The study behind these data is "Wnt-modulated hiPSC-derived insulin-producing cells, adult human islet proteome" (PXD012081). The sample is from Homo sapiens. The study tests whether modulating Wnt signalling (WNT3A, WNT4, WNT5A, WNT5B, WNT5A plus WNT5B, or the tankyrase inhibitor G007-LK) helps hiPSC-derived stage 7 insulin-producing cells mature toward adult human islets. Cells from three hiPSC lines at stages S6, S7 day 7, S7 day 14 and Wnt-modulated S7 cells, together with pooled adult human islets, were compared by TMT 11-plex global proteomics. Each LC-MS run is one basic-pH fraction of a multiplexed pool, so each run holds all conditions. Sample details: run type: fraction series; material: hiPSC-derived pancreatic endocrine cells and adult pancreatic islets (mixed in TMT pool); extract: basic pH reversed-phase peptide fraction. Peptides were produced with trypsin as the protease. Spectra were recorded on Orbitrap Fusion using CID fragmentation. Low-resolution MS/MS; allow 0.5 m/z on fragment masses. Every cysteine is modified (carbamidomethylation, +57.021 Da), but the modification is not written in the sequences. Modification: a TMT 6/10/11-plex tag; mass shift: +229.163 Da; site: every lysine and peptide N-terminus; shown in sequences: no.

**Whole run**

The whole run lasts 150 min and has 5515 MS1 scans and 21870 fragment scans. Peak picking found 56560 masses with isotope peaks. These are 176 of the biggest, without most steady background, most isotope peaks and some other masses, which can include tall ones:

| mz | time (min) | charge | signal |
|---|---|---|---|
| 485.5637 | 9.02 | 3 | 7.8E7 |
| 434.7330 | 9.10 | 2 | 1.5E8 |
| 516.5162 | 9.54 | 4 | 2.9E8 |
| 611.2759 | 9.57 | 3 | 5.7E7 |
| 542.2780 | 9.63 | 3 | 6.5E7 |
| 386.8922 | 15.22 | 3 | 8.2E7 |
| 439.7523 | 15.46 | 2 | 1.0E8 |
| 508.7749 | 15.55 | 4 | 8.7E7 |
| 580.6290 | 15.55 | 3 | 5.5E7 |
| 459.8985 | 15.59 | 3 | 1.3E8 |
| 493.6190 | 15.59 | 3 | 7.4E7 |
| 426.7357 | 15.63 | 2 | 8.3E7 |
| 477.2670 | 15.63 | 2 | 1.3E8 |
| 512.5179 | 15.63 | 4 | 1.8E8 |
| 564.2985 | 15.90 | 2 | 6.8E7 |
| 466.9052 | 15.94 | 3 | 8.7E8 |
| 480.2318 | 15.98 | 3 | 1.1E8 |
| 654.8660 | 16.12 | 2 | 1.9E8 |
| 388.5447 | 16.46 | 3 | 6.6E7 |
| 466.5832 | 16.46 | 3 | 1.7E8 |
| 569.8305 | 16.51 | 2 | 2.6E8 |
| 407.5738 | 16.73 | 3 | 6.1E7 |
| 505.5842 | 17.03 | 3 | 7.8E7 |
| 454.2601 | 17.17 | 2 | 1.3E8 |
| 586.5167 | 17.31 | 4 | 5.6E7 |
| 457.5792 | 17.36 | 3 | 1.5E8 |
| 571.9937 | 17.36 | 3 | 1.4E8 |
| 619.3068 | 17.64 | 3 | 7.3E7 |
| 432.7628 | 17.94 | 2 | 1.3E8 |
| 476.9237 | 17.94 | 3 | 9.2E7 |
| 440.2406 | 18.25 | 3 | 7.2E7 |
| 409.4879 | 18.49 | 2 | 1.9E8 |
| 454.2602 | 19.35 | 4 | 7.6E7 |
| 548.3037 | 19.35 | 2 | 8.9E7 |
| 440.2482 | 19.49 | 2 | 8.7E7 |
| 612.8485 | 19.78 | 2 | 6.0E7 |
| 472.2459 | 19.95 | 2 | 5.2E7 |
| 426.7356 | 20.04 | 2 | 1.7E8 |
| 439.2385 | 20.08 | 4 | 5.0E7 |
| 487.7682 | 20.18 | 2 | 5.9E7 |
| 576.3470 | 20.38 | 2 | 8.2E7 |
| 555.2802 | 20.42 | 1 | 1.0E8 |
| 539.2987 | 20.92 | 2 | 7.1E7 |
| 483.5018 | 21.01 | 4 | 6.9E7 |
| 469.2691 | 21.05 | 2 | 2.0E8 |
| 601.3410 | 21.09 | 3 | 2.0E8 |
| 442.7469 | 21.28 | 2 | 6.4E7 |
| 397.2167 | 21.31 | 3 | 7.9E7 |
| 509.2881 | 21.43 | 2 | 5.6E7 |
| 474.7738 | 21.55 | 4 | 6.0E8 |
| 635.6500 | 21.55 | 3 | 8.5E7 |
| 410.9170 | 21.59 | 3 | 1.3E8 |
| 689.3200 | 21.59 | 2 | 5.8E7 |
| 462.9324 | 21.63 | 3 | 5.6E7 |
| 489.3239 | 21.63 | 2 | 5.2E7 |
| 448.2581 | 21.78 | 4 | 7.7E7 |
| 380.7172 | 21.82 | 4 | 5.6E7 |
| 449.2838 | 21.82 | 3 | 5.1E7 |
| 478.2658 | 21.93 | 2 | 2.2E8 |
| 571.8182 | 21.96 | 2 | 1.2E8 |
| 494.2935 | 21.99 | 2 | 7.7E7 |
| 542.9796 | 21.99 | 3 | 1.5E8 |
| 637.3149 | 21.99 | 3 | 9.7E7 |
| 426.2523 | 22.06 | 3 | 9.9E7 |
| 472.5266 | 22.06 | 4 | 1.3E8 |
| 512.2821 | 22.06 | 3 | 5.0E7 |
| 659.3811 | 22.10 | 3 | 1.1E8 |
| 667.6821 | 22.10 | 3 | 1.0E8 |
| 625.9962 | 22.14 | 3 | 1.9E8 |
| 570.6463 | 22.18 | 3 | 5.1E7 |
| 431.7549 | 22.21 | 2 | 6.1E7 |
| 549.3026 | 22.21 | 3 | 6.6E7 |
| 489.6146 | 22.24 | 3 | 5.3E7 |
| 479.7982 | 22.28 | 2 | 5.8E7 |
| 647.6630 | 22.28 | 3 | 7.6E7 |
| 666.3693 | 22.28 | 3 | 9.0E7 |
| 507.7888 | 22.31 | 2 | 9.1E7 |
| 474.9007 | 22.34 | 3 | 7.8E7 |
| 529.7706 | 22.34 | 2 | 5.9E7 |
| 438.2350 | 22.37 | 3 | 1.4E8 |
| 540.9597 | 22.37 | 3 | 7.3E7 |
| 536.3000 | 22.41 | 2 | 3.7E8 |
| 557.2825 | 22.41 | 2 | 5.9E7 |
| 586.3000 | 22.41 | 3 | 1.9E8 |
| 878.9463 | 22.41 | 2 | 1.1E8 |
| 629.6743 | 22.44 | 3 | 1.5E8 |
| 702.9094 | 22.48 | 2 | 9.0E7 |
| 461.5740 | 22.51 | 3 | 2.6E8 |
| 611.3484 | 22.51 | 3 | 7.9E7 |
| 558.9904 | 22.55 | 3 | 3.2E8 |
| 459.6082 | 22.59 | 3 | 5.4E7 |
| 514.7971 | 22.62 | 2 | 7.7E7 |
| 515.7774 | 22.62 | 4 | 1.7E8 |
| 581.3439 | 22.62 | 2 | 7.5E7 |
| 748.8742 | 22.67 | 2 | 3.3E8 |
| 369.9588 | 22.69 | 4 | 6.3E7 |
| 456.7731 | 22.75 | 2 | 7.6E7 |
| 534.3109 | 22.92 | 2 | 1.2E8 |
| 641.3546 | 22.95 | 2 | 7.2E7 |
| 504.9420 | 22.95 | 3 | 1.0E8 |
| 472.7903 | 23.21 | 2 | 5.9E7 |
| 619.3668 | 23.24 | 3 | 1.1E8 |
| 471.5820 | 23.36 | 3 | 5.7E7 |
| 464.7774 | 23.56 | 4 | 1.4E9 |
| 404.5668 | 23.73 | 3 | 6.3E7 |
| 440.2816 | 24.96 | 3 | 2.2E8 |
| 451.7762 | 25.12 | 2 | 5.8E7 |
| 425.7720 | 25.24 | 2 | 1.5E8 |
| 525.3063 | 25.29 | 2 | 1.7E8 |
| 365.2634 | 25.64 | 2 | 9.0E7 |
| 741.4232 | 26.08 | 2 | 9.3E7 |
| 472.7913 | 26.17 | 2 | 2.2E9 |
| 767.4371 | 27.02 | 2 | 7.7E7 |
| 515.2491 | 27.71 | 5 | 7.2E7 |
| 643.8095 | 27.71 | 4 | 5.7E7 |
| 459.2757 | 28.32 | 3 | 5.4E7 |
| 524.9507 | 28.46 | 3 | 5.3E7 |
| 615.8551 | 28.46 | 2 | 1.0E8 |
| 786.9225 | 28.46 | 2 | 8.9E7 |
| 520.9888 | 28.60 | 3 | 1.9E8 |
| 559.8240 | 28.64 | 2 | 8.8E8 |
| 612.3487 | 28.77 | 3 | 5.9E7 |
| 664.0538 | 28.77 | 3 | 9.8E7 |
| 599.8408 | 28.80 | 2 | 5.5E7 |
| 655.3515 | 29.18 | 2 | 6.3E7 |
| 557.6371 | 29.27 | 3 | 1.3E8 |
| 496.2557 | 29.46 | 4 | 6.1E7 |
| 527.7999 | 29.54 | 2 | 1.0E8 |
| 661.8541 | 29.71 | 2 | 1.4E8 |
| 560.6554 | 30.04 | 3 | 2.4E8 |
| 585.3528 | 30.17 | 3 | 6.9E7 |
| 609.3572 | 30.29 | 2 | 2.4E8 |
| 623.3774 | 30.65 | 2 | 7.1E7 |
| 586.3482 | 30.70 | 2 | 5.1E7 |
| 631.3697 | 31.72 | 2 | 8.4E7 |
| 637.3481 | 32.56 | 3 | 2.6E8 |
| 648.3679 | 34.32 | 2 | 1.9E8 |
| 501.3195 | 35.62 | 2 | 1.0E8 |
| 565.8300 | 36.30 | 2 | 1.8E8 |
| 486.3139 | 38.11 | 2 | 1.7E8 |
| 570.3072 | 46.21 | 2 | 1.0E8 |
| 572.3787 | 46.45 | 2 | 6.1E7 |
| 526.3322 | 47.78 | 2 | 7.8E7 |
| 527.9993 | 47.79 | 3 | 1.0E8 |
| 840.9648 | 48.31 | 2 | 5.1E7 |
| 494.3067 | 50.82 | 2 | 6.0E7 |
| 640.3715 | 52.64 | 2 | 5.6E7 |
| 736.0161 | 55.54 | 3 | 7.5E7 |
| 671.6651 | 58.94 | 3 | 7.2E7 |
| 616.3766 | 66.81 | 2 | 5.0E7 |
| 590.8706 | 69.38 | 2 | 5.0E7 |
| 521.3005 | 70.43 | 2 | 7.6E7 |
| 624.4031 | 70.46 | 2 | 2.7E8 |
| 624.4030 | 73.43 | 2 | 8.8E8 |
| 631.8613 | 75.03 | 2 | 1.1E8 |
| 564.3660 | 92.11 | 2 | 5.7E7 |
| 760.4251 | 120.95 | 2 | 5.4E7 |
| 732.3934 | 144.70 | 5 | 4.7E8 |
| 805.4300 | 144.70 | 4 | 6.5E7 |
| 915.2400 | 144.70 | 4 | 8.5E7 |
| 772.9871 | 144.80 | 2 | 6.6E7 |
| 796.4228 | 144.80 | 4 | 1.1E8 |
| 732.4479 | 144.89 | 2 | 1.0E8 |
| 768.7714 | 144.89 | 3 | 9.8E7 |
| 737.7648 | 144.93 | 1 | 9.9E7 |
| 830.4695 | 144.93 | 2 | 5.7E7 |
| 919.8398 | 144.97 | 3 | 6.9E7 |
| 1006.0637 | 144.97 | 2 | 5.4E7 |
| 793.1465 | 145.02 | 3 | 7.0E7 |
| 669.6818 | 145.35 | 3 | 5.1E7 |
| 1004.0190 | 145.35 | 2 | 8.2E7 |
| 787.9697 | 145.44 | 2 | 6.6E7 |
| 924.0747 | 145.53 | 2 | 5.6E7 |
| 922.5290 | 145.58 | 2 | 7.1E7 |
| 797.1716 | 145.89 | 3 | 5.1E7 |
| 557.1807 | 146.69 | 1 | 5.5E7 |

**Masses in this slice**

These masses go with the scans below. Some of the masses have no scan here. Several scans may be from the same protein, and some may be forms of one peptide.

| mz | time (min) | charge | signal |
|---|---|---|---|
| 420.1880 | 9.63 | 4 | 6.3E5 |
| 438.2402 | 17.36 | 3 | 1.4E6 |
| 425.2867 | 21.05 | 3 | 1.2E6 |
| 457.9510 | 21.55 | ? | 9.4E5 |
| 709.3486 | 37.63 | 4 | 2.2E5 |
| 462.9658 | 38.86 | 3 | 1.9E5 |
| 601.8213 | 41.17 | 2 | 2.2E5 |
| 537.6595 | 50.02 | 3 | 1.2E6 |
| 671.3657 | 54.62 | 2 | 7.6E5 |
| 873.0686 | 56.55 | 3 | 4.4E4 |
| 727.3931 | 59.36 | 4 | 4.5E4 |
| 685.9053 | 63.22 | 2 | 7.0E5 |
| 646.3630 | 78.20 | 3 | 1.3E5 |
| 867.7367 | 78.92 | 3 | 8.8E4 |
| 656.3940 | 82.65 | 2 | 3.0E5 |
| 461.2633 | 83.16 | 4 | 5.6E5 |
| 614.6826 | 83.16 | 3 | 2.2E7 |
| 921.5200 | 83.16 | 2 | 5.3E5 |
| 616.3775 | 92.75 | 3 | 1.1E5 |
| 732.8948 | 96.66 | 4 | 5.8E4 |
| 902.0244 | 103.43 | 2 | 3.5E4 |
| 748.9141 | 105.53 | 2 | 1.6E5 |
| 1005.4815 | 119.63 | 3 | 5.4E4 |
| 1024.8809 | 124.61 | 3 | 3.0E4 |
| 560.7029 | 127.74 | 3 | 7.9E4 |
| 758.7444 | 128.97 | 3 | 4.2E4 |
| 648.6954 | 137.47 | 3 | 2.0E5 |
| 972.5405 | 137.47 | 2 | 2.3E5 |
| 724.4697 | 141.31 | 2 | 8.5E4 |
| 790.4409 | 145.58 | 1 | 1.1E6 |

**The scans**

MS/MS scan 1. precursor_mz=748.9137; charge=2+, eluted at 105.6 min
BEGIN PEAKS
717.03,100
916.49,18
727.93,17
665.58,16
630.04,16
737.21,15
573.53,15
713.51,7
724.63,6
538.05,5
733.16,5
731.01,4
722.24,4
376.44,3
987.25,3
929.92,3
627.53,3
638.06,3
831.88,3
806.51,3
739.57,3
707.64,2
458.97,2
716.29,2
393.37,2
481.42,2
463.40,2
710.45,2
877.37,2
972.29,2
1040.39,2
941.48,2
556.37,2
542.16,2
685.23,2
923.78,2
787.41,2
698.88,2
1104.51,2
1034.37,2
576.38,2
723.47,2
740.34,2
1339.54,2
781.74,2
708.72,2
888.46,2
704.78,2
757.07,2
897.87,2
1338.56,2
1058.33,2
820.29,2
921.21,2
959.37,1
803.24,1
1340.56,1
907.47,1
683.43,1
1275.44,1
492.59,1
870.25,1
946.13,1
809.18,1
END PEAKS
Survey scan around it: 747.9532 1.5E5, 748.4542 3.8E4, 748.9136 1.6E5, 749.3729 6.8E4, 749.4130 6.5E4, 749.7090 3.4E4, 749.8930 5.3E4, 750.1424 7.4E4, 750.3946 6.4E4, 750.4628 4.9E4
Ions assigned: 376.44 -> y1+ +K; 463.40 -> y2+ +S; 941.48 -> y6+; 393.37 -> b1+ +Y; 556.37 -> b2+ +Y; 627.53 -> b3+ +A
Call: YYAM(ox)FLSK
Confidence: probable, 90%
Next best: none in contention
Source protein: E3 ubiquitin-protein ligase UBR3 (UBR3, Q6ZT12)

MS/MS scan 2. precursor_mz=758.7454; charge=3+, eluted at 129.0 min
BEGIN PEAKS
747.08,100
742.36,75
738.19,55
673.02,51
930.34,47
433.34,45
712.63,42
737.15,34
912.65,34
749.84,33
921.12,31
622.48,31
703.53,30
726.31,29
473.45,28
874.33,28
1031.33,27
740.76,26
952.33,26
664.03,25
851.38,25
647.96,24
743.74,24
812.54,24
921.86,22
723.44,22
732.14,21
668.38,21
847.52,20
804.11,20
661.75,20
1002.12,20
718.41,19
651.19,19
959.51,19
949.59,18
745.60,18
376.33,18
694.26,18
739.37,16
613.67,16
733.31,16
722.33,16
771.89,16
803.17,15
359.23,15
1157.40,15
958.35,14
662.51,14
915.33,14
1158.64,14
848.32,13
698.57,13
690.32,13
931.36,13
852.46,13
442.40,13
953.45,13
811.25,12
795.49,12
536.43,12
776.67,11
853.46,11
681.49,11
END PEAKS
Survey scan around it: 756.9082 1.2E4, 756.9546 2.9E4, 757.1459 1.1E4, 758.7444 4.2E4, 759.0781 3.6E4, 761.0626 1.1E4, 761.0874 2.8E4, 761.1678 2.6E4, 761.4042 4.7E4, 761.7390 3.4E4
Ions assigned: 433.34 -> y2+ +GK; 651.19 -> y3+ +W(diox); 738.19 -> y4+ +S; 851.38 -> y5+ +L; 952.33 -> y6+ +T; 622.48 -> y9++ +PGH; 673.02 -> y10++ +T; 668.38 -> b4+; 930.34 -> b6+ +FD; 1031.33 -> b7+ +T; 661.75 -> b10++ +PGH; 712.63 -> b11++ +T; 812.54 -> b13++ +LS; 921.12 -> b14++ +W(diox); 739.37 -> y4+ 13C; 852.46 -> y5+ 13C; 931.36 -> b6+ 13C; 953.45 -> y6+ 13C
Call: VLPEFDTPGHTLSW(diox)GK
Confidence: probable, 90%
Next best: none in contention
Source protein: Beta-hexosaminidase subunit beta (HEXB, P07686)

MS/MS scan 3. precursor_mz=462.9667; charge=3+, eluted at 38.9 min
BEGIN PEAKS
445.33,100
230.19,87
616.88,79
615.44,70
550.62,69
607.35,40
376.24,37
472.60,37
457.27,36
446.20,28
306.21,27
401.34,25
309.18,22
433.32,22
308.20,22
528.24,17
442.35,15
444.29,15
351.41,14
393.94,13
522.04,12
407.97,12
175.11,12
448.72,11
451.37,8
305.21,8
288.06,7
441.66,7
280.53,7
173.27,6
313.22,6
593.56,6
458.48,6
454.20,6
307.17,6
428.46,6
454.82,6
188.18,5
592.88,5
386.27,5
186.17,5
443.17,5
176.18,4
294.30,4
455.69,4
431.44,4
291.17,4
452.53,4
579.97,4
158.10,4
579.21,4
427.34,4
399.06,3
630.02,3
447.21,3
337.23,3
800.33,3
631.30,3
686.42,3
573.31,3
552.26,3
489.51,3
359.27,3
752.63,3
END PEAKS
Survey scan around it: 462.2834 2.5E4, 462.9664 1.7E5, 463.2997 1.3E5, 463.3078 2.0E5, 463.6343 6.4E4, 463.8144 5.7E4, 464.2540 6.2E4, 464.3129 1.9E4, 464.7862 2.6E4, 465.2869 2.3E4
Ions assigned: 175.11 -> y1+ +R; 288.06 -> y2+ +I; 444.29 -> y4+ +VG; 573.31 -> y5+ +E; 686.42 -> y6+ +L; 800.33 -> y7+ +N; 351.41 -> b2++ +KN; 407.97 -> b3++ +L; 472.60 -> b4++ +E; 522.04 -> b5++ +V; 550.62 -> b6++ +G; 607.35 -> b7++ +I; 457.27 -> p-H2O+++
Call: KNLEVGIR
Confidence: confident, 99%
Next best: none in contention
Source protein: Leydig cell tumor 10 kDa protein homolog (C19orf53, Q9UNZ5)

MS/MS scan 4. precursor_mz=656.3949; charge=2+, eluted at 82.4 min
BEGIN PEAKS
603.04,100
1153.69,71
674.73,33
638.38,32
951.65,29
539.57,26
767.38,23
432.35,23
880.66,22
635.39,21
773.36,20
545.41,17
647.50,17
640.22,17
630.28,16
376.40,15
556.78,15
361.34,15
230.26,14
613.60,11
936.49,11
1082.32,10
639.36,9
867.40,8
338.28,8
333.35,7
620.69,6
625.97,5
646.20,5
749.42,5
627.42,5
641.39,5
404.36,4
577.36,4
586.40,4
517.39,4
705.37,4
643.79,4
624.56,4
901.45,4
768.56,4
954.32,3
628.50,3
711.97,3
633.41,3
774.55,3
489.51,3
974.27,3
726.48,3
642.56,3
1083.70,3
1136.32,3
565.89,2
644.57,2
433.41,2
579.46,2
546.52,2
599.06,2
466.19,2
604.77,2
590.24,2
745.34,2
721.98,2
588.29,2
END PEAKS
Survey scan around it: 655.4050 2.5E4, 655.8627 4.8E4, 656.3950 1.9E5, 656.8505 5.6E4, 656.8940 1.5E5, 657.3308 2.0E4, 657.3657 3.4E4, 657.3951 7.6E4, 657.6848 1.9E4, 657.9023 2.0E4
Ions assigned: 376.40 -> y1+ +K; 539.57 -> y2+ +Y; 638.38 -> y3+ +V; 767.38 -> y4+ +E; 880.66 -> y5+ +L; 951.65 -> y6+ +A; 361.34 -> b1+ +M; 432.35 -> b2+ +A; 545.41 -> b3+ +L; 674.73 -> b4+ +E; 773.36 -> b5+ +V; 936.49 -> b6+ +Y; 749.42 -> y4-H2O+; 333.35 -> a1+; 404.36 -> a2+; 517.39 -> a3+; 647.50 -> p-H2O++; 433.41 -> b2+ 13C; 546.52 -> b3+ 13C; 639.36 -> y3+ 13C; 768.56 -> y4+ 13C; 774.55 -> b5+ 13C
Call: MALEVYK
Confidence: probable, 90%
Next best: none in contention
Source protein: C4b-binding protein alpha chain (C4BPA, P04003)

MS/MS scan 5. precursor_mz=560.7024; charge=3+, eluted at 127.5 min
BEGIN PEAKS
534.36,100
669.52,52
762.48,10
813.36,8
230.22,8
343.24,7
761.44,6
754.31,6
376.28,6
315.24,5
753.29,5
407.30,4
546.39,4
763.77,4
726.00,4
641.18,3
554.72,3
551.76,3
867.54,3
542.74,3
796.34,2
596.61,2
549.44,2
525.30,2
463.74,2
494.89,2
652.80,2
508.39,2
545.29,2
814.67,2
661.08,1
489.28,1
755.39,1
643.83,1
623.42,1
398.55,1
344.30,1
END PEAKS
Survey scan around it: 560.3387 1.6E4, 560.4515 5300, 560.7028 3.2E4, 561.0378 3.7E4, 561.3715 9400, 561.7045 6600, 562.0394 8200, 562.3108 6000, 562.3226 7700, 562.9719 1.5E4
Ions assigned: 813.36 -> y5+; 407.30 -> y5++; 376.28 -> y8+++ +SII; 669.52 -> y10++ +PN; 343.24 -> b1+ +I; 641.18 -> b4+ +PNS; 754.31 -> b5+ +I; 867.54 -> b6+ +I; 315.24 -> a1+; 755.39 -> b5+ 13C
Call: IPNSIIPALKR
Confidence: confident, 99%
Next best: none in contention
Source protein: Lysophospholipid acyltransferase 5 (LPCAT3, Q6P1A2)

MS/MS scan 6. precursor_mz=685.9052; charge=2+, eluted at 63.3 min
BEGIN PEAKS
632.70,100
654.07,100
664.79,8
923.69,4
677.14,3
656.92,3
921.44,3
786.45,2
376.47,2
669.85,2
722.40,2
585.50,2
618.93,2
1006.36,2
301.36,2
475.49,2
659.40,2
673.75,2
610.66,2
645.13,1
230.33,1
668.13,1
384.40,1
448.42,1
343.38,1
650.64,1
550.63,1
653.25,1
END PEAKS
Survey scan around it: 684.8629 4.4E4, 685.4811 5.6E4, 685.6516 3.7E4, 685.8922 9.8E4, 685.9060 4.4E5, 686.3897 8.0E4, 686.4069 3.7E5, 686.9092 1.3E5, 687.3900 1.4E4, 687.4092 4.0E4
Ions assigned: 923.69 -> y8+; 786.45 -> b5+; 677.14 -> p-H2O++
Call: AM(ox)PLQPSILR
Confidence: probable, 90%
Next best: none in contention
Source protein: DNA polymerase delta subunit 2 (POLD2, P49005)

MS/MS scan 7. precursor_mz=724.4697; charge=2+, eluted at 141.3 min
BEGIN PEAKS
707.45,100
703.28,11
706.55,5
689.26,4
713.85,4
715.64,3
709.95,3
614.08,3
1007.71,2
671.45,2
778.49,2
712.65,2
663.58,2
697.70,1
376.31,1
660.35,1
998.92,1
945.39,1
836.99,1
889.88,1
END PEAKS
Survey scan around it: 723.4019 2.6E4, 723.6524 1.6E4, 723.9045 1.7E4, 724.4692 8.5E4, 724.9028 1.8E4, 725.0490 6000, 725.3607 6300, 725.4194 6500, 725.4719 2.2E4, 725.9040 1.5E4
Ions assigned: 376.31 -> y1+ +K; 715.64 -> p-H2O++
Call: LIITPGTFK
Confidence: possible, 45%
Next best: none of these (possible, 55%)
Source protein: Sodium-dependent serotonin transporter (SLC6A4, P31645), if the peptide is right

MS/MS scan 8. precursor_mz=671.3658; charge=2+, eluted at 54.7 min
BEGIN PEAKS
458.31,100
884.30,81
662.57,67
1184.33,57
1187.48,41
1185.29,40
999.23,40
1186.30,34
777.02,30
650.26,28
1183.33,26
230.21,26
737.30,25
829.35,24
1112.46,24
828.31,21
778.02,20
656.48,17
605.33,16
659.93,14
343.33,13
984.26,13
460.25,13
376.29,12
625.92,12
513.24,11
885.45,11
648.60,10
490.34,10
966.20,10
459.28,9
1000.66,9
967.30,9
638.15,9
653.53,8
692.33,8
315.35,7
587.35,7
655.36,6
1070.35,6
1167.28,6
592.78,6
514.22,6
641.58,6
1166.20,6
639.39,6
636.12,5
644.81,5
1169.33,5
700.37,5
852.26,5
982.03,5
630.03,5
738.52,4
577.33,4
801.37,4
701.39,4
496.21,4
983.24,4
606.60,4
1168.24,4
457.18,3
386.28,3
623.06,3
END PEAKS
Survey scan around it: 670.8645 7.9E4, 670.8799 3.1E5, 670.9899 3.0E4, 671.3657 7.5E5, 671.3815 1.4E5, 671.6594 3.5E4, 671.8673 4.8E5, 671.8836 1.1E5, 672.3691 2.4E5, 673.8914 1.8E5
Ions assigned: 376.29 -> y1+ +K; 490.34 -> y2+ +N; 650.26 -> y3+ +C; 737.30 -> y4+ +S; 884.30 -> y5+ +F; 999.23 -> y6+ +D; 343.33 -> b1+ +L; 458.31 -> b2+ +D; 605.33 -> b3+ +F; 692.33 -> b4+ +S; 852.26 -> b5+ +C; 966.20 -> b6+ +N; 587.35 -> b3-H2O+; 315.35 -> a1+; 577.33 -> a3+; 662.57 -> p-H2O++; 459.28 -> b2+ 13C; 885.45 -> y5+ 13C
Call: LDFSCNK
Confidence: confident, 99%
Next best: none in contention
Source protein: Leucine-rich repeat and calponin homology domain-containing protein 2 (LRCH2, Q5VUJ6) (or a close relative)

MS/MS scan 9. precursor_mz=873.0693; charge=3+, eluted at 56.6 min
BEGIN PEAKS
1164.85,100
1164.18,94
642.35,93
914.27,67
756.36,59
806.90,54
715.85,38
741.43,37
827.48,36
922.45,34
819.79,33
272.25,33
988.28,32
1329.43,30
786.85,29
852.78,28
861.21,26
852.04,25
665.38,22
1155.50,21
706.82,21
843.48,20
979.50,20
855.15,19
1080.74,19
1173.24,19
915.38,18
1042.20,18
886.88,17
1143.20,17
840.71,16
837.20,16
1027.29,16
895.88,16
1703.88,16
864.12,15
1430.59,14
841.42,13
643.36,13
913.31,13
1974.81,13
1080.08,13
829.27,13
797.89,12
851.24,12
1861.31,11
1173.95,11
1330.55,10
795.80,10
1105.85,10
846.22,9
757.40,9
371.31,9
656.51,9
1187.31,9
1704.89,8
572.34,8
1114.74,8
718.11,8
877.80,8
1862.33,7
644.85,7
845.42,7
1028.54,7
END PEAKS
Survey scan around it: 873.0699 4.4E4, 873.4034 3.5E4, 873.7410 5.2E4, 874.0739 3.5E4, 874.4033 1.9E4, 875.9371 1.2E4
Ions assigned: 272.25 -> y2+ +PR; 371.31 -> y3+ +V; 642.35 -> y6+ +PSS; 756.36 -> y7+ +N; 827.48 -> y8+ +A; 914.27 -> y9+ +S; 1027.29 -> y10+ +I; 1187.31 -> y11+ +C; 644.85 -> y12++ +T; 913.31 -> b5+; 1042.20 -> b6+ +E; 572.34 -> b7++ +T; 1329.43 -> b9+ +GE; 665.38 -> b9++; 1430.59 -> b10+ +T; 715.85 -> b10++; 795.80 -> b11++ +C; 1703.88 -> b12+ +I; 895.88 -> b13++ +S; 988.28 -> b15++ +AN; 1080.74 -> b17++ +PS; 1173.95 -> b19++ +SV; 706.82 -> b10-H2O++; 786.85 -> b11-H2O++; 843.48 -> b12-H2O++; 886.88 -> b13-H2O++; 922.45 -> b14-H2O++; 979.50 -> b15-H2O++; 1114.74 -> b18-H2O++; 1164.85 -> b19-H2O++; 852.78 -> y16++ or b12++; 643.36 -> y6+ 13C; 757.40 -> y7+ 13C; 915.38 -> y9+ 13C; 1330.55 -> b9+ 13C
Call: VYCNM(ox)ETGETCISANPSSVPR
Confidence: confident, 99%
Next best: none in contention
Source protein: Collagen alpha-2(V) chain (COL5A2, P05997)

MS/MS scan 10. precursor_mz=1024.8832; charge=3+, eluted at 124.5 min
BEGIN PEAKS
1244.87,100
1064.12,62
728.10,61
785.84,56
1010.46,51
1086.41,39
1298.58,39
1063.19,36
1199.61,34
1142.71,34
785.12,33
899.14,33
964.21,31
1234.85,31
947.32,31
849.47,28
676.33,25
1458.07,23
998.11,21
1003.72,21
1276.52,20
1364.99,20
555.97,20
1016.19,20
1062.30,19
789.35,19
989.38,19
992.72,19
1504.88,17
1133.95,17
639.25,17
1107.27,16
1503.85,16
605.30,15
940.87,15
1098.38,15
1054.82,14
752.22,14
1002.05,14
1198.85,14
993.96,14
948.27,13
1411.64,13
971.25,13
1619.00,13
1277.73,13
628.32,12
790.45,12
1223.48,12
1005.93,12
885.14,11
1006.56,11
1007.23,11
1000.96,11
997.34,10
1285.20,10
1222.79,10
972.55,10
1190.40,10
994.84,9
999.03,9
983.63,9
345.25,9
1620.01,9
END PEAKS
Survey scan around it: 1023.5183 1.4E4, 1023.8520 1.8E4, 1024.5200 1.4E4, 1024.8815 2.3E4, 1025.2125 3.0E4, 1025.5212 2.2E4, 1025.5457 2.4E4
Ions assigned: 605.30 -> y3+ +TQK; 676.33 -> y4+ +A; 789.35 -> y5+ +L; 947.32 -> y7+ +SA; 1062.30 -> y8+ +D; 1276.52 -> y10+ +TI; 1503.85 -> y12+ +QV; 752.22 -> y12++; 1223.48 -> y20++; 1364.99 -> y23++ +LGL; 628.32 -> b4+; 555.97 -> b8++; 728.10 -> b11++ +QTD; 785.84 -> b12++ +D; 849.47 -> b13++ +Q; 899.14 -> b14++ +V; 1005.93 -> b16++ +TI; 1063.19 -> b17++ +D; 1107.27 -> b18++ +S; 1142.71 -> b19++ +A; 1198.85 -> b20++ +L; 1234.85 -> b21++ +A; 1285.20 -> b22++ +T; 790.45 -> y5+ 13C; 948.27 -> y7+ 13C; 1504.88 -> y12+ 13C
Call: DLGLPNRDQTDDQVTIDSALATQK
Confidence: confident, 99%
Next best: none in contention
Source protein: Isocitrate dehydrogenase [NADP], mitochondrial (IDH2, P48735)

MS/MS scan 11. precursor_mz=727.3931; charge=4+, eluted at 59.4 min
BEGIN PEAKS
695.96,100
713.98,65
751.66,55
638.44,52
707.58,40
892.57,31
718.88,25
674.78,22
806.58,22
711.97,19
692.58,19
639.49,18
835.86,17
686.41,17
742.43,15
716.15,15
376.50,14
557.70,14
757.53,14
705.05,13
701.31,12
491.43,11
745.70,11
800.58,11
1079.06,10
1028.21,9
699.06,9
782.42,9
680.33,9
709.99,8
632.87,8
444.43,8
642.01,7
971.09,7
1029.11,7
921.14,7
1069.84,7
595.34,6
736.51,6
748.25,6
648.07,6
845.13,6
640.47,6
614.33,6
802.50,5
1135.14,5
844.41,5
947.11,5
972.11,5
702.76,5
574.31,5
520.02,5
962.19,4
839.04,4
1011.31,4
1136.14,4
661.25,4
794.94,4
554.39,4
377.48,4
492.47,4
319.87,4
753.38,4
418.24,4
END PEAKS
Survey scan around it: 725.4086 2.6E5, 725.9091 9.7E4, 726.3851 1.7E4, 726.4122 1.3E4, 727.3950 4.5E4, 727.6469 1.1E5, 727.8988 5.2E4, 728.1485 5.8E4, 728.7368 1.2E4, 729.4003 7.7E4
Ions assigned: no ion series assigned
Call: unidentified

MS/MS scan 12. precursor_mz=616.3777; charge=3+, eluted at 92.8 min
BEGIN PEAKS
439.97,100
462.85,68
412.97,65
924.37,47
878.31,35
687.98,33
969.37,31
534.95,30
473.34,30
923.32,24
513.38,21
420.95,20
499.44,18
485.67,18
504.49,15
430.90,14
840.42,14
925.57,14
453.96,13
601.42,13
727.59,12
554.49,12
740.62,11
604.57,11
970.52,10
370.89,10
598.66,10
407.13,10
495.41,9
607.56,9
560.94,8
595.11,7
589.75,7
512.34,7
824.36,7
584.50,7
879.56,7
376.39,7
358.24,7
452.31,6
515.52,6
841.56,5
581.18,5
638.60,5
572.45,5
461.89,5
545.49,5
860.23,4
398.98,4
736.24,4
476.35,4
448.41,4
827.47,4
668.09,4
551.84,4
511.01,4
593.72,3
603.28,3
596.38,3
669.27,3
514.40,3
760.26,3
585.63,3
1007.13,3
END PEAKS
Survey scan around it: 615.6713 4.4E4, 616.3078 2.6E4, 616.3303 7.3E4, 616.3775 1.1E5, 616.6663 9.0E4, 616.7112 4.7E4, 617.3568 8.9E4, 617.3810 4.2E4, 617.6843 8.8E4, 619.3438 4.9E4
Ions assigned: 376.39 -> y1+ +K; 473.34 -> y2+ +P; 740.62 -> y5+ +PAV; 370.89 -> y5++; 827.47 -> y6+ +S; 924.37 -> y7+ +P; 462.85 -> y7++; 512.34 -> y8++ +V; 824.36 -> b6+; 412.97 -> b6++; 923.32 -> b7+ +V; 554.49 -> b9++ +PS; 687.98 -> b12++ +PAV; 358.24 -> y1-H2O+; 727.59 -> b13-H2O++; 925.57 -> y7+ 13C
Call: SVASIHVPSPAVPK
Confidence: confident, 99%
Next best: none in contention
Source protein: Leucine-rich repeat and calponin homology domain-containing protein 2 (LRCH2, Q5VUJ6) (or a close relative)

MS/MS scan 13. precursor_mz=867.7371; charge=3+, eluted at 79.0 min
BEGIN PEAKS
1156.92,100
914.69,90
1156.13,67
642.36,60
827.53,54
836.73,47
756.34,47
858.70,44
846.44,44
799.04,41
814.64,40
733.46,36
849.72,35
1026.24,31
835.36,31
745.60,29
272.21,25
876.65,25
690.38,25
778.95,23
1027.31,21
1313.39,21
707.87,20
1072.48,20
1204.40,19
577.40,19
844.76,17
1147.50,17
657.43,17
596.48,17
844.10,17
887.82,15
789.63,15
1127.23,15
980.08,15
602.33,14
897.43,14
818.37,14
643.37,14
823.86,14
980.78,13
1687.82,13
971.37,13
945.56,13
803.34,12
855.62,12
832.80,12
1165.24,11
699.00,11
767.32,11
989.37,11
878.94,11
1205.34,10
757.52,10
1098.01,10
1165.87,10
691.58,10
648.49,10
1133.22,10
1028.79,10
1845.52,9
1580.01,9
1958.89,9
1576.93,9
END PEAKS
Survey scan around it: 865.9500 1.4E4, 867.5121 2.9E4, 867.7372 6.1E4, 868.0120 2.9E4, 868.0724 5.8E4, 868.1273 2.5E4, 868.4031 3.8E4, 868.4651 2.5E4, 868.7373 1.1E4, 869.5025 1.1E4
Relative to scan 9, this peptide measures about 16.00 Da lighter. Recurring here: that scan's y2+, y6+, y7+ and y8+. Moved by the same mass, divided by the ion's charge: that scan's b5+ to 897.43, b6+ to 1026.24, b9+ to 1313.39, b9++ to 657.43, b10++ to 707.87.
Ions assigned: 272.21 -> y2+ +PR; 642.36 -> y6+; 756.34 -> y7+ +N; 827.53 -> y8+ +A; 897.43 -> b5+; 1026.24 -> b6+ +E; 1313.39 -> b9+ +TGE; 657.43 -> b9++; 707.87 -> b10++ +T; 1687.82 -> b12+ +CI; 887.82 -> b13++ +S; 980.78 -> b15++ +AN; 1028.79 -> b16++ +P; 1072.48 -> b17++ +S; 1165.87 -> b19++ +SV; 699.00 -> b10-H2O++; 778.95 -> b11-H2O++; 835.36 -> b12-H2O++; 878.94 -> b13-H2O++; 971.37 -> b15-H2O++; 844.10 -> y16-H2O++ or b12++; 914.69 -> y9+ or b14-H2O++; 643.37 -> y6+ 13C; 757.52 -> y7+ 13C; 1027.31 -> b6+ 13C
Call: VYCNMETGETCISANPSSVPR
Confidence: confident, 99%
Next best: none in contention
Source protein: Collagen alpha-2(V) chain (COL5A2, P05997)

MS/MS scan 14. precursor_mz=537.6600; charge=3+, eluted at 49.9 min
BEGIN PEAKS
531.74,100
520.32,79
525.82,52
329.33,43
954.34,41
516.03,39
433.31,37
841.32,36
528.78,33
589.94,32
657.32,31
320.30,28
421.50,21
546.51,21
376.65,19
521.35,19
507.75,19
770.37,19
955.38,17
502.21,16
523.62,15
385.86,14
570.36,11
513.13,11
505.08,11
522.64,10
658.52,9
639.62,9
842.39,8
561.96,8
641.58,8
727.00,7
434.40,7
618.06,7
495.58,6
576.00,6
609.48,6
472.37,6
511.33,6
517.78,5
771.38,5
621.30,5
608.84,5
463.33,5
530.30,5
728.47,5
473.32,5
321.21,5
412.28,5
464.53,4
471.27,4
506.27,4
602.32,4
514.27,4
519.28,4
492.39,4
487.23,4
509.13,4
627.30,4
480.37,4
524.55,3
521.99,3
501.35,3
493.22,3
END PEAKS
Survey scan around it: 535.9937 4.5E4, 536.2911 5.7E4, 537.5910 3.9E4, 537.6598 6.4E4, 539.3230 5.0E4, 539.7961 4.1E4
Ions assigned: 433.31 -> y2+ +GK; 520.32 -> y3+ +S; 657.32 -> y4+ +H; 329.33 -> y4++; 627.30 -> y10++; 471.27 -> b2+ +QL; 570.36 -> b3+ +V; 641.58 -> b4+ +A; 954.34 -> b7+ +EAI; 546.51 -> b8++ +H; 589.94 -> b9++ +S; 502.21 -> y3-H2O+; 561.96 -> y9-H2O++; 376.65 -> b5-H2O++ or y5-H2O++; 385.86 -> y5++ or b5++; 421.50 -> y6++ or b6++; 770.37 -> y5+ or b5+; 841.32 -> y6+ or b6+; 531.74 -> p-H2O+++; 434.40 -> y2+ 13C; 658.52 -> y4+ 13C; 955.38 -> b7+ 13C
Call: QLVAEAIHSGK
Confidence: confident, 99%
Next best: none in contention
Source protein: Kanadaptin (SLC4A1AP, Q9BWU0)

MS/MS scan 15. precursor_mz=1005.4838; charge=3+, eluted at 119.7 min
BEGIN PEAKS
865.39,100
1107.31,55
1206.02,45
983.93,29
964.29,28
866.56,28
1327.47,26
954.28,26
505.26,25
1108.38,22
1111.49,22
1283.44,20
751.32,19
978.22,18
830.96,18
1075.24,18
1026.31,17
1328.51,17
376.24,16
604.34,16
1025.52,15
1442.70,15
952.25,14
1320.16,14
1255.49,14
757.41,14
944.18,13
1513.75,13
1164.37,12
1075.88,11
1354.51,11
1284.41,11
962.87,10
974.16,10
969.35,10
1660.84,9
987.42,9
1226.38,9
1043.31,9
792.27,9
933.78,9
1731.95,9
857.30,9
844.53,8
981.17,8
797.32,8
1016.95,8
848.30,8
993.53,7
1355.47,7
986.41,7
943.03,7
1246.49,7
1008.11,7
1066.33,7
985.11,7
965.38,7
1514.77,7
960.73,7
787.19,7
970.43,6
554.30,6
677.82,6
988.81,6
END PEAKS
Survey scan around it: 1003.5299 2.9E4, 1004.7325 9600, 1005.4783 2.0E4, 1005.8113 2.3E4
Ions assigned: 376.24 -> y1+ +K; 505.26 -> y2+ +E; 604.34 -> y3+ +V; 751.32 -> y4+ +M(ox); 865.39 -> y5+ +N; 1111.49 -> y7+ +FV; 1283.44 -> y9+ +GD; 1354.51 -> y10+ +A; 677.82 -> y10++; 933.78 -> y14++; 962.87 -> y15++ +G; 830.96 -> b13++; 952.25 -> b16++ +AGD; 1026.31 -> b17++ +F; 1075.88 -> b18++ +V; 1206.02 -> b20++ +NM(ox); 1255.49 -> b21++ +V; 1320.16 -> b22++ +E; 848.30 -> y5-NH3+; 1327.47 -> y22-H2O++; 857.30 -> b14-H2O++; 1016.95 -> b17-H2O++; 1066.33 -> b18-H2O++; 1246.49 -> b21-H2O++; 1284.41 -> y9+ 13C; 1355.47 -> y10+ 13C
Call: IMQSSSEVGYDAM(diox)AGDFVNM(ox)VEK
Confidence: likely, 70%
Next best: IM(diox)QSSSEVGYDAMAGDFVNM(ox)VEK (unlikely, 5%); none of these (unlikely, 25%)
Source protein: 60 kDa heat shock protein, mitochondrial (HSPD1, P10809), if the peptide is right

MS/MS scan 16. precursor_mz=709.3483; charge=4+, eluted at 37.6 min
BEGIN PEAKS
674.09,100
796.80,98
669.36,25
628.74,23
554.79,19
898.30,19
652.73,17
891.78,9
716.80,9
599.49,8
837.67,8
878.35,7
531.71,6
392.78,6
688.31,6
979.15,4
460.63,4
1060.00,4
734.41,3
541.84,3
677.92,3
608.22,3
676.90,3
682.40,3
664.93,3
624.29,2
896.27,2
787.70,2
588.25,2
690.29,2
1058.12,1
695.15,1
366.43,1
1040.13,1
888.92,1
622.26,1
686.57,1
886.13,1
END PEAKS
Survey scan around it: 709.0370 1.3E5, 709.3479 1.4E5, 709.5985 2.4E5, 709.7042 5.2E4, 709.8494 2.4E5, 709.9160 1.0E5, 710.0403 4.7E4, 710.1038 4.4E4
Ions assigned: no ion series assigned
Call: no peptide assigned

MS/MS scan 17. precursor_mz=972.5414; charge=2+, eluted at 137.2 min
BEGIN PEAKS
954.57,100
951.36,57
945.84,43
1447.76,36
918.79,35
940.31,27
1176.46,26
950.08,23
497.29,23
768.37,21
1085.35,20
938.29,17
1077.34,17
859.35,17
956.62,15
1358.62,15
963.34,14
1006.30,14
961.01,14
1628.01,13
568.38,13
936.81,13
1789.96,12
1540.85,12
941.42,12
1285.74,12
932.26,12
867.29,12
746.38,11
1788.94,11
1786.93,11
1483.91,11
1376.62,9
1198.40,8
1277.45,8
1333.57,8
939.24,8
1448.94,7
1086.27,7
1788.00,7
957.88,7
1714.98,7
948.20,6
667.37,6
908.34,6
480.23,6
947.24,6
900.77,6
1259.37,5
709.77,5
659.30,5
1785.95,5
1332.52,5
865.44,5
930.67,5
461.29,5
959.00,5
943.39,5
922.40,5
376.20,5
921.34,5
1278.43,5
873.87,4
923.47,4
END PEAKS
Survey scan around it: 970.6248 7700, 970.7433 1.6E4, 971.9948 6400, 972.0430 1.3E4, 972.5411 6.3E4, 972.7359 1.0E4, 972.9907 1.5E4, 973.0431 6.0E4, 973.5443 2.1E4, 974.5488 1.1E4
Ions assigned: 497.29 -> y5+; 568.38 -> y6+ +A; 667.37 -> y7+ +V; 768.37 -> y8+ +T; 867.29 -> y9+ +V; 938.29 -> y10+ +A; 1085.35 -> y11+ +F; 1198.40 -> y12+ +L; 1285.74 -> y13+ +S; 1483.91 -> y15+ +PT; 1540.85 -> y16+ +G; 1628.01 -> y17+ +S; 461.29 -> b3+ +SSG; 659.30 -> b5+ +PT; 746.38 -> b6+ +S; 859.35 -> b7+ +L; 1006.30 -> b8+ +F; 1077.34 -> b9+ +A; 1176.46 -> b10+ +V; 1277.45 -> b11+ +T; 1376.62 -> b12+ +V; 1447.76 -> b13+ +A; 480.23 -> y5-NH3+; 921.34 -> y10-NH3+; 1358.62 -> b12-H2O+; 376.20 -> a2+; 963.34 -> p-H2O++; 939.24 -> y10+ 13C; 1086.27 -> y11+ 13C; 1278.43 -> b11+ 13C; 1448.94 -> b13+ 13C
Call: SSGPTSLFAVTVAPPGAR
Confidence: confident, 99%
Next best: none in contention
Source protein: Heterogeneous nuclear ribonucleoprotein U (HNRNPU, Q00839)

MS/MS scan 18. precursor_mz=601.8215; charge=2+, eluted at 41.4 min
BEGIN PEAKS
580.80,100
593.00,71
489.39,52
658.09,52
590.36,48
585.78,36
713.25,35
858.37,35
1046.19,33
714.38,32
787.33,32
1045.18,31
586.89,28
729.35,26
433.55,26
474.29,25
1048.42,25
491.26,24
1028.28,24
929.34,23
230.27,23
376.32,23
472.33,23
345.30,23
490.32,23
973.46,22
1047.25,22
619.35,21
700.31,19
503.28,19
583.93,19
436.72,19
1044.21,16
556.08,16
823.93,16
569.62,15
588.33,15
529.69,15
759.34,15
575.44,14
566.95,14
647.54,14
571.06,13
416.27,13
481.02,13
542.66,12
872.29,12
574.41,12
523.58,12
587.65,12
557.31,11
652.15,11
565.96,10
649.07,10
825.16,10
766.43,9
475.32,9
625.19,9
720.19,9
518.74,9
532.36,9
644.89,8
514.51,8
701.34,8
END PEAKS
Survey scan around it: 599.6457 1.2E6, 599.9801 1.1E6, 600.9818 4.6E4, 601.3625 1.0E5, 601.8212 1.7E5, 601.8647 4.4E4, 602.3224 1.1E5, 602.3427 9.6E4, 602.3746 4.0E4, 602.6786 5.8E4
Ions assigned: 345.30 -> y3+ +AVR; 474.29 -> y4+ +E; 700.31 -> y6+ +PE; 787.33 -> y7+ +S; 416.27 -> b1+ +W; 503.28 -> b2+ +S; 729.35 -> b4+ +PE; 858.37 -> b5+ +E; 929.34 -> b6+ +A; 1028.28 -> b7+ +V; 593.00 -> p-H2O++; 701.34 -> y6+ 13C
Call: WSPEEAVR
Confidence: confident, 99%
Next best: none in contention
Source protein: Phosphatidylglycerophosphatase and protein-tyrosine phosphatase 1 (PTPMT1, Q8WUK0)

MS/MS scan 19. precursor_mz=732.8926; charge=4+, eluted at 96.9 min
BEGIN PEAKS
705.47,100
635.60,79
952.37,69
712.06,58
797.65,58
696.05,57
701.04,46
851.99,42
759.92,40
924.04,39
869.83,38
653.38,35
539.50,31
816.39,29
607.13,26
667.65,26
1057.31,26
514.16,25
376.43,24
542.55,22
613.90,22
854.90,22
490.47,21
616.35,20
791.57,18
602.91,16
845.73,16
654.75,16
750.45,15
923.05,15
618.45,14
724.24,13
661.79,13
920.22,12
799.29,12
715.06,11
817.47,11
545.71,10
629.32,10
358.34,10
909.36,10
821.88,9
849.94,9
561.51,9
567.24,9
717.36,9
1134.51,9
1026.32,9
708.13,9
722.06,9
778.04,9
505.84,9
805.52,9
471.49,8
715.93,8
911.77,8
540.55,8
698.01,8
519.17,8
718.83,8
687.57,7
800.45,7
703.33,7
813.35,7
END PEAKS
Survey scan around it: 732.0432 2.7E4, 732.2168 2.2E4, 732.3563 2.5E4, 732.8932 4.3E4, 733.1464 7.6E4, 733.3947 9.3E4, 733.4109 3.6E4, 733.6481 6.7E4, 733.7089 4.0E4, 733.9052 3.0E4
Ions assigned: 376.43 -> y1+ +K; 539.50 -> y2+ +Y; 653.38 -> y3+ +N; 816.39 -> y4+ +Y; 778.04 -> b10++; 519.17 -> b10+++; 821.88 -> b11++ +S; 849.94 -> b12++ +G; 567.24 -> b12+++; 952.37 -> b14++ +FG; 1057.31 -> b16++ +PI; 705.47 -> b16+++; 797.65 -> b18+++ +YN; 851.99 -> b19+++ +Y; 358.34 -> y1-H2O+; 667.65 -> b15+++ or b2-NH3+; 540.55 -> y2+ 13C; 817.47 -> y4+ 13C
Call: KPDVSHGEM(ox)VSGFGPIYNYK
Confidence: confident, 99%
Next best: none in contention
Source protein: C4b-binding protein alpha chain (C4BPA, P04003)

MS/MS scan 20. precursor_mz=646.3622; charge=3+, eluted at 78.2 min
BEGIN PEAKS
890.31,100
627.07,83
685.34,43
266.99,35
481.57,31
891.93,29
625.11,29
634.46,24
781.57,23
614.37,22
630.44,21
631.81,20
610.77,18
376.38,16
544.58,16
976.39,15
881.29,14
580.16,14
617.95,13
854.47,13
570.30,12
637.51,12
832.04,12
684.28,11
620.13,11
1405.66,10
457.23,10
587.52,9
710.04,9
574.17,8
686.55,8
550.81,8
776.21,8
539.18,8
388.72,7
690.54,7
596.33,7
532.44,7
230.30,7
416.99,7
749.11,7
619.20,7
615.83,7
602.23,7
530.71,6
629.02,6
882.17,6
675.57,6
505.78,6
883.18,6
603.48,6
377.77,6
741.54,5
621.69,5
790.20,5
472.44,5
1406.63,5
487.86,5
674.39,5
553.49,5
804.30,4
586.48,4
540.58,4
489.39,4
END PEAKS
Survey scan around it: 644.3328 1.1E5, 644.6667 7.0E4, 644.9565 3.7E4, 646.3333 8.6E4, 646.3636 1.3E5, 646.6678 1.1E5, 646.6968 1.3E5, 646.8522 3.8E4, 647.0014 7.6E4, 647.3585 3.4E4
Ions assigned: 532.44 -> y2+ +KR; 266.99 -> y2++; 388.72 -> y4++ +ED; 553.49 -> y7++ +VTE; 627.07 -> y8++ +F; 684.28 -> y9++ +N(deam); 457.23 -> b3+ +GVA; 570.30 -> b4+ +I; 685.34 -> b5+ +N(deam); 1405.66 -> b11+; 630.44 -> y3-NH3+; 617.95 -> y8-H2O++; 544.58 -> y7-H2O++ or y7-NH3++; 1406.63 -> b11+ 13C
Call: GVAIN(deam)FVTEEDKR
Confidence: confident, 98%
Next best: none in contention
Source protein: Eukaryotic initiation factor 4A-II (EIF4A2, Q14240)

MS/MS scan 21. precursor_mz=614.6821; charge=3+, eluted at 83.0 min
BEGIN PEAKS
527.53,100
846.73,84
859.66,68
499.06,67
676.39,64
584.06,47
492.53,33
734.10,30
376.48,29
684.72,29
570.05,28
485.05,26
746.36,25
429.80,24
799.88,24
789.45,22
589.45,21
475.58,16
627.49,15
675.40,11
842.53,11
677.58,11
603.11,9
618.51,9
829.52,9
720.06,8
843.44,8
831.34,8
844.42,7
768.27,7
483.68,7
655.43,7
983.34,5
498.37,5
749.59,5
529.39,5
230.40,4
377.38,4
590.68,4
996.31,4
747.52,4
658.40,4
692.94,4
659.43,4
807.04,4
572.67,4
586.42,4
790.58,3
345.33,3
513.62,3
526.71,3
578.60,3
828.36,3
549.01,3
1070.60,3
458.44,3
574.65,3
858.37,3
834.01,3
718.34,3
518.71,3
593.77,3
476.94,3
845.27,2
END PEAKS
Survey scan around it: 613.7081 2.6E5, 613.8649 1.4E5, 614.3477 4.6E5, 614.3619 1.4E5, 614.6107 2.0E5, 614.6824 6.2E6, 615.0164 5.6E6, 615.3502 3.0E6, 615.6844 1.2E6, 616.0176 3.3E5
Ions assigned: 376.48 -> y1+ +K; 475.58 -> y2+ +V; 589.45 -> y3+ +N; 676.39 -> y4+ +S; 789.45 -> y5+ +L; 846.73 -> y6+ +G; 492.53 -> y7++ +H; 549.01 -> y8++ +I; 692.94 -> y11++ +AGC; 749.59 -> y12++ +L; 345.33 -> b1+ +D; 529.39 -> b3+ +LA; 586.42 -> b4+ +G; 746.36 -> b5+ +C; 859.66 -> b6+ +I; 499.06 -> b7++ +H; 527.53 -> b8++ +G; 584.06 -> b9++ +L; 627.49 -> b10++ +S; 684.72 -> b11++ +N; 734.10 -> b12++ +V; 829.52 -> y6-NH3+; 618.51 -> b10-H2O++; 675.40 -> b11-H2O++; 377.38 -> y1+ 13C; 677.58 -> y4+ 13C; 747.52 -> b5+ 13C; 790.58 -> y5+ 13C
Call: DLAGCIHGLSNVK
Confidence: confident, 99%
Next best: none in contention
Source protein: Isocitrate dehydrogenase [NADP], mitochondrial (IDH2, P48735)

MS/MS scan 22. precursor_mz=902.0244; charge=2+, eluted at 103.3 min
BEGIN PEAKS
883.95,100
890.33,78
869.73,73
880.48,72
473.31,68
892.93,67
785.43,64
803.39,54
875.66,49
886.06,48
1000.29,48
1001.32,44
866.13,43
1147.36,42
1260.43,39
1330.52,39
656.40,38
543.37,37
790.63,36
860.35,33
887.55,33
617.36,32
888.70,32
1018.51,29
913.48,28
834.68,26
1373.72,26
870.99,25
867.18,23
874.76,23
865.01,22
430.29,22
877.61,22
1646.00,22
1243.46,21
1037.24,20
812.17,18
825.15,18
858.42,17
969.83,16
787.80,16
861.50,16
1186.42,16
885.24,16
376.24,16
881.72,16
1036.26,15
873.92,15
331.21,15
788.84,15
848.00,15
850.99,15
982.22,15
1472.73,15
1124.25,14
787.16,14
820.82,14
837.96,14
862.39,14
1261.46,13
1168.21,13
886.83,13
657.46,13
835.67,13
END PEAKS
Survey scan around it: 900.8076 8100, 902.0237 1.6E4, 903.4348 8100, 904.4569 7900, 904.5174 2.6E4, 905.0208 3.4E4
Ions assigned: 376.24 -> y1+ +K; 473.31 -> y2+ +P; 617.36 -> y4+ +GS; 803.39 -> y5+ +W; 890.33 -> y6+ +S; 1018.51 -> y7+ +Q; 1147.36 -> y8+ +E; 1260.43 -> y9+ +I; 1373.72 -> y10+ +I; 1472.73 -> y11+ +V; 331.21 -> b1+ +T; 430.29 -> b2+ +V; 543.37 -> b3+ +I; 656.40 -> b4+ +I; 785.43 -> b5+ +E; 913.48 -> b6+ +Q; 1330.52 -> b10+; 892.93 -> p-H2O++; 657.46 -> b4+ 13C; 1261.46 -> y9+ 13C
Call: TVIIEQSWGSPK
Confidence: confident, 99%
Next best: none in contention
Source protein: 60 kDa heat shock protein, mitochondrial (HSPD1, P10809)

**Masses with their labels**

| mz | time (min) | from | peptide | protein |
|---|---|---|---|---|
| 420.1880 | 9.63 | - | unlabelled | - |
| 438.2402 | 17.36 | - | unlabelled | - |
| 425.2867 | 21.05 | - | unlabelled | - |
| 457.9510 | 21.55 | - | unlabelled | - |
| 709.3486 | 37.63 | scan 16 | unlabelled | - |
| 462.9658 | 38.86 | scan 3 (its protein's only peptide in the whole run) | KNLEVGIR | C19orf53 (rests on one peptide) |
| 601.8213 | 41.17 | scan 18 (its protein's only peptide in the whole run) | WSPEEAVR | PTPMT1 (rests on one peptide) |
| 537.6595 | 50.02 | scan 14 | QLVAEAIHSGK | SLC4A1AP |
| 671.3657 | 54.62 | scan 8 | LDFSCNK | LRCH2 (or a close relative) |
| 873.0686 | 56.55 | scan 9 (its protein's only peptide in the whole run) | VYCNM(ox)ETGETCISANPSSVPR | COL5A2 (rests on one peptide) |
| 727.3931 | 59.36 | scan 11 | unlabelled | - |
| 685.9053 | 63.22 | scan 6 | AM(ox)PLQPSILR | POLD2 |
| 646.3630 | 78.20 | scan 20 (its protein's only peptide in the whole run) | GVAIN(deam)FVTEEDKR | EIF4A2 (rests on one peptide) |
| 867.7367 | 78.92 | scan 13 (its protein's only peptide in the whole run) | VYCNMETGETCISANPSSVPR | COL5A2 (rests on one peptide) |
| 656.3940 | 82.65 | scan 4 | MALEVYK | C4BPA |
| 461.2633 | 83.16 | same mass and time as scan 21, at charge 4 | DLAGCIHGLSNVK | IDH2 |
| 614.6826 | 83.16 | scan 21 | DLAGCIHGLSNVK | IDH2 |
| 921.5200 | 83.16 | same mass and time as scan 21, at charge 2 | DLAGCIHGLSNVK | IDH2 |
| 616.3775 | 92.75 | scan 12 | SVASIHVPSPAVPK | LRCH2 (or a close relative) |
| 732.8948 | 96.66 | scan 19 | KPDVSHGEM(ox)VSGFGPIYNYK | C4BPA |
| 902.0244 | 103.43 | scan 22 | TVIIEQSWGSPK | HSPD1 |
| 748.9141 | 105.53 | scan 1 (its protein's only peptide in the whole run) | YYAM(ox)FLSK | UBR3 (rests on one peptide) |
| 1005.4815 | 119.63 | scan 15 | IMQSSSEVGYDAM(diox)AGDFVNM(ox)VEK (uncertain) | HSPD1, if the peptide is right |
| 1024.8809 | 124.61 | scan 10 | DLGLPNRDQTDDQVTIDSALATQK | IDH2 |
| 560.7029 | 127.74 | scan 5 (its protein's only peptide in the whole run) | IPNSIIPALKR | LPCAT3 (rests on one peptide) |
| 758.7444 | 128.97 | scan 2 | VLPEFDTPGHTLSW(diox)GK | HEXB |
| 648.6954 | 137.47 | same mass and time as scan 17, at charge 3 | SSGPTSLFAVTVAPPGAR | HNRNPU |
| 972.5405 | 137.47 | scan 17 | SSGPTSLFAVTVAPPGAR | HNRNPU |
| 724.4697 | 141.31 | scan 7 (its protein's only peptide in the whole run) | LIITPGTFK (only a guess) | SLC6A4, if the peptide is right (rests on one peptide) |
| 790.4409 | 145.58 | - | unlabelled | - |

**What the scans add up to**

- Scans 4 and 19: 2 peptides of C4b-binding protein alpha chain (C4BPA, P04003). These scans cover residues 241-260 and 567-573 of its 597 residues.
- Scans 8 and 12: 2 peptides of Leucine-rich repeat and calponin homology domain-containing protein 2 (LRCH2, Q5VUJ6). These scans cover residues 252-258 and 689-702 of its 765 residues. Each could also come from a close relative.
- Scans 10 and 21: 2 peptides of Isocitrate dehydrogenase [NADP], mitochondrial (IDH2, P48735). These scans cover residues 83-106 and 414-426 of its 452 residues.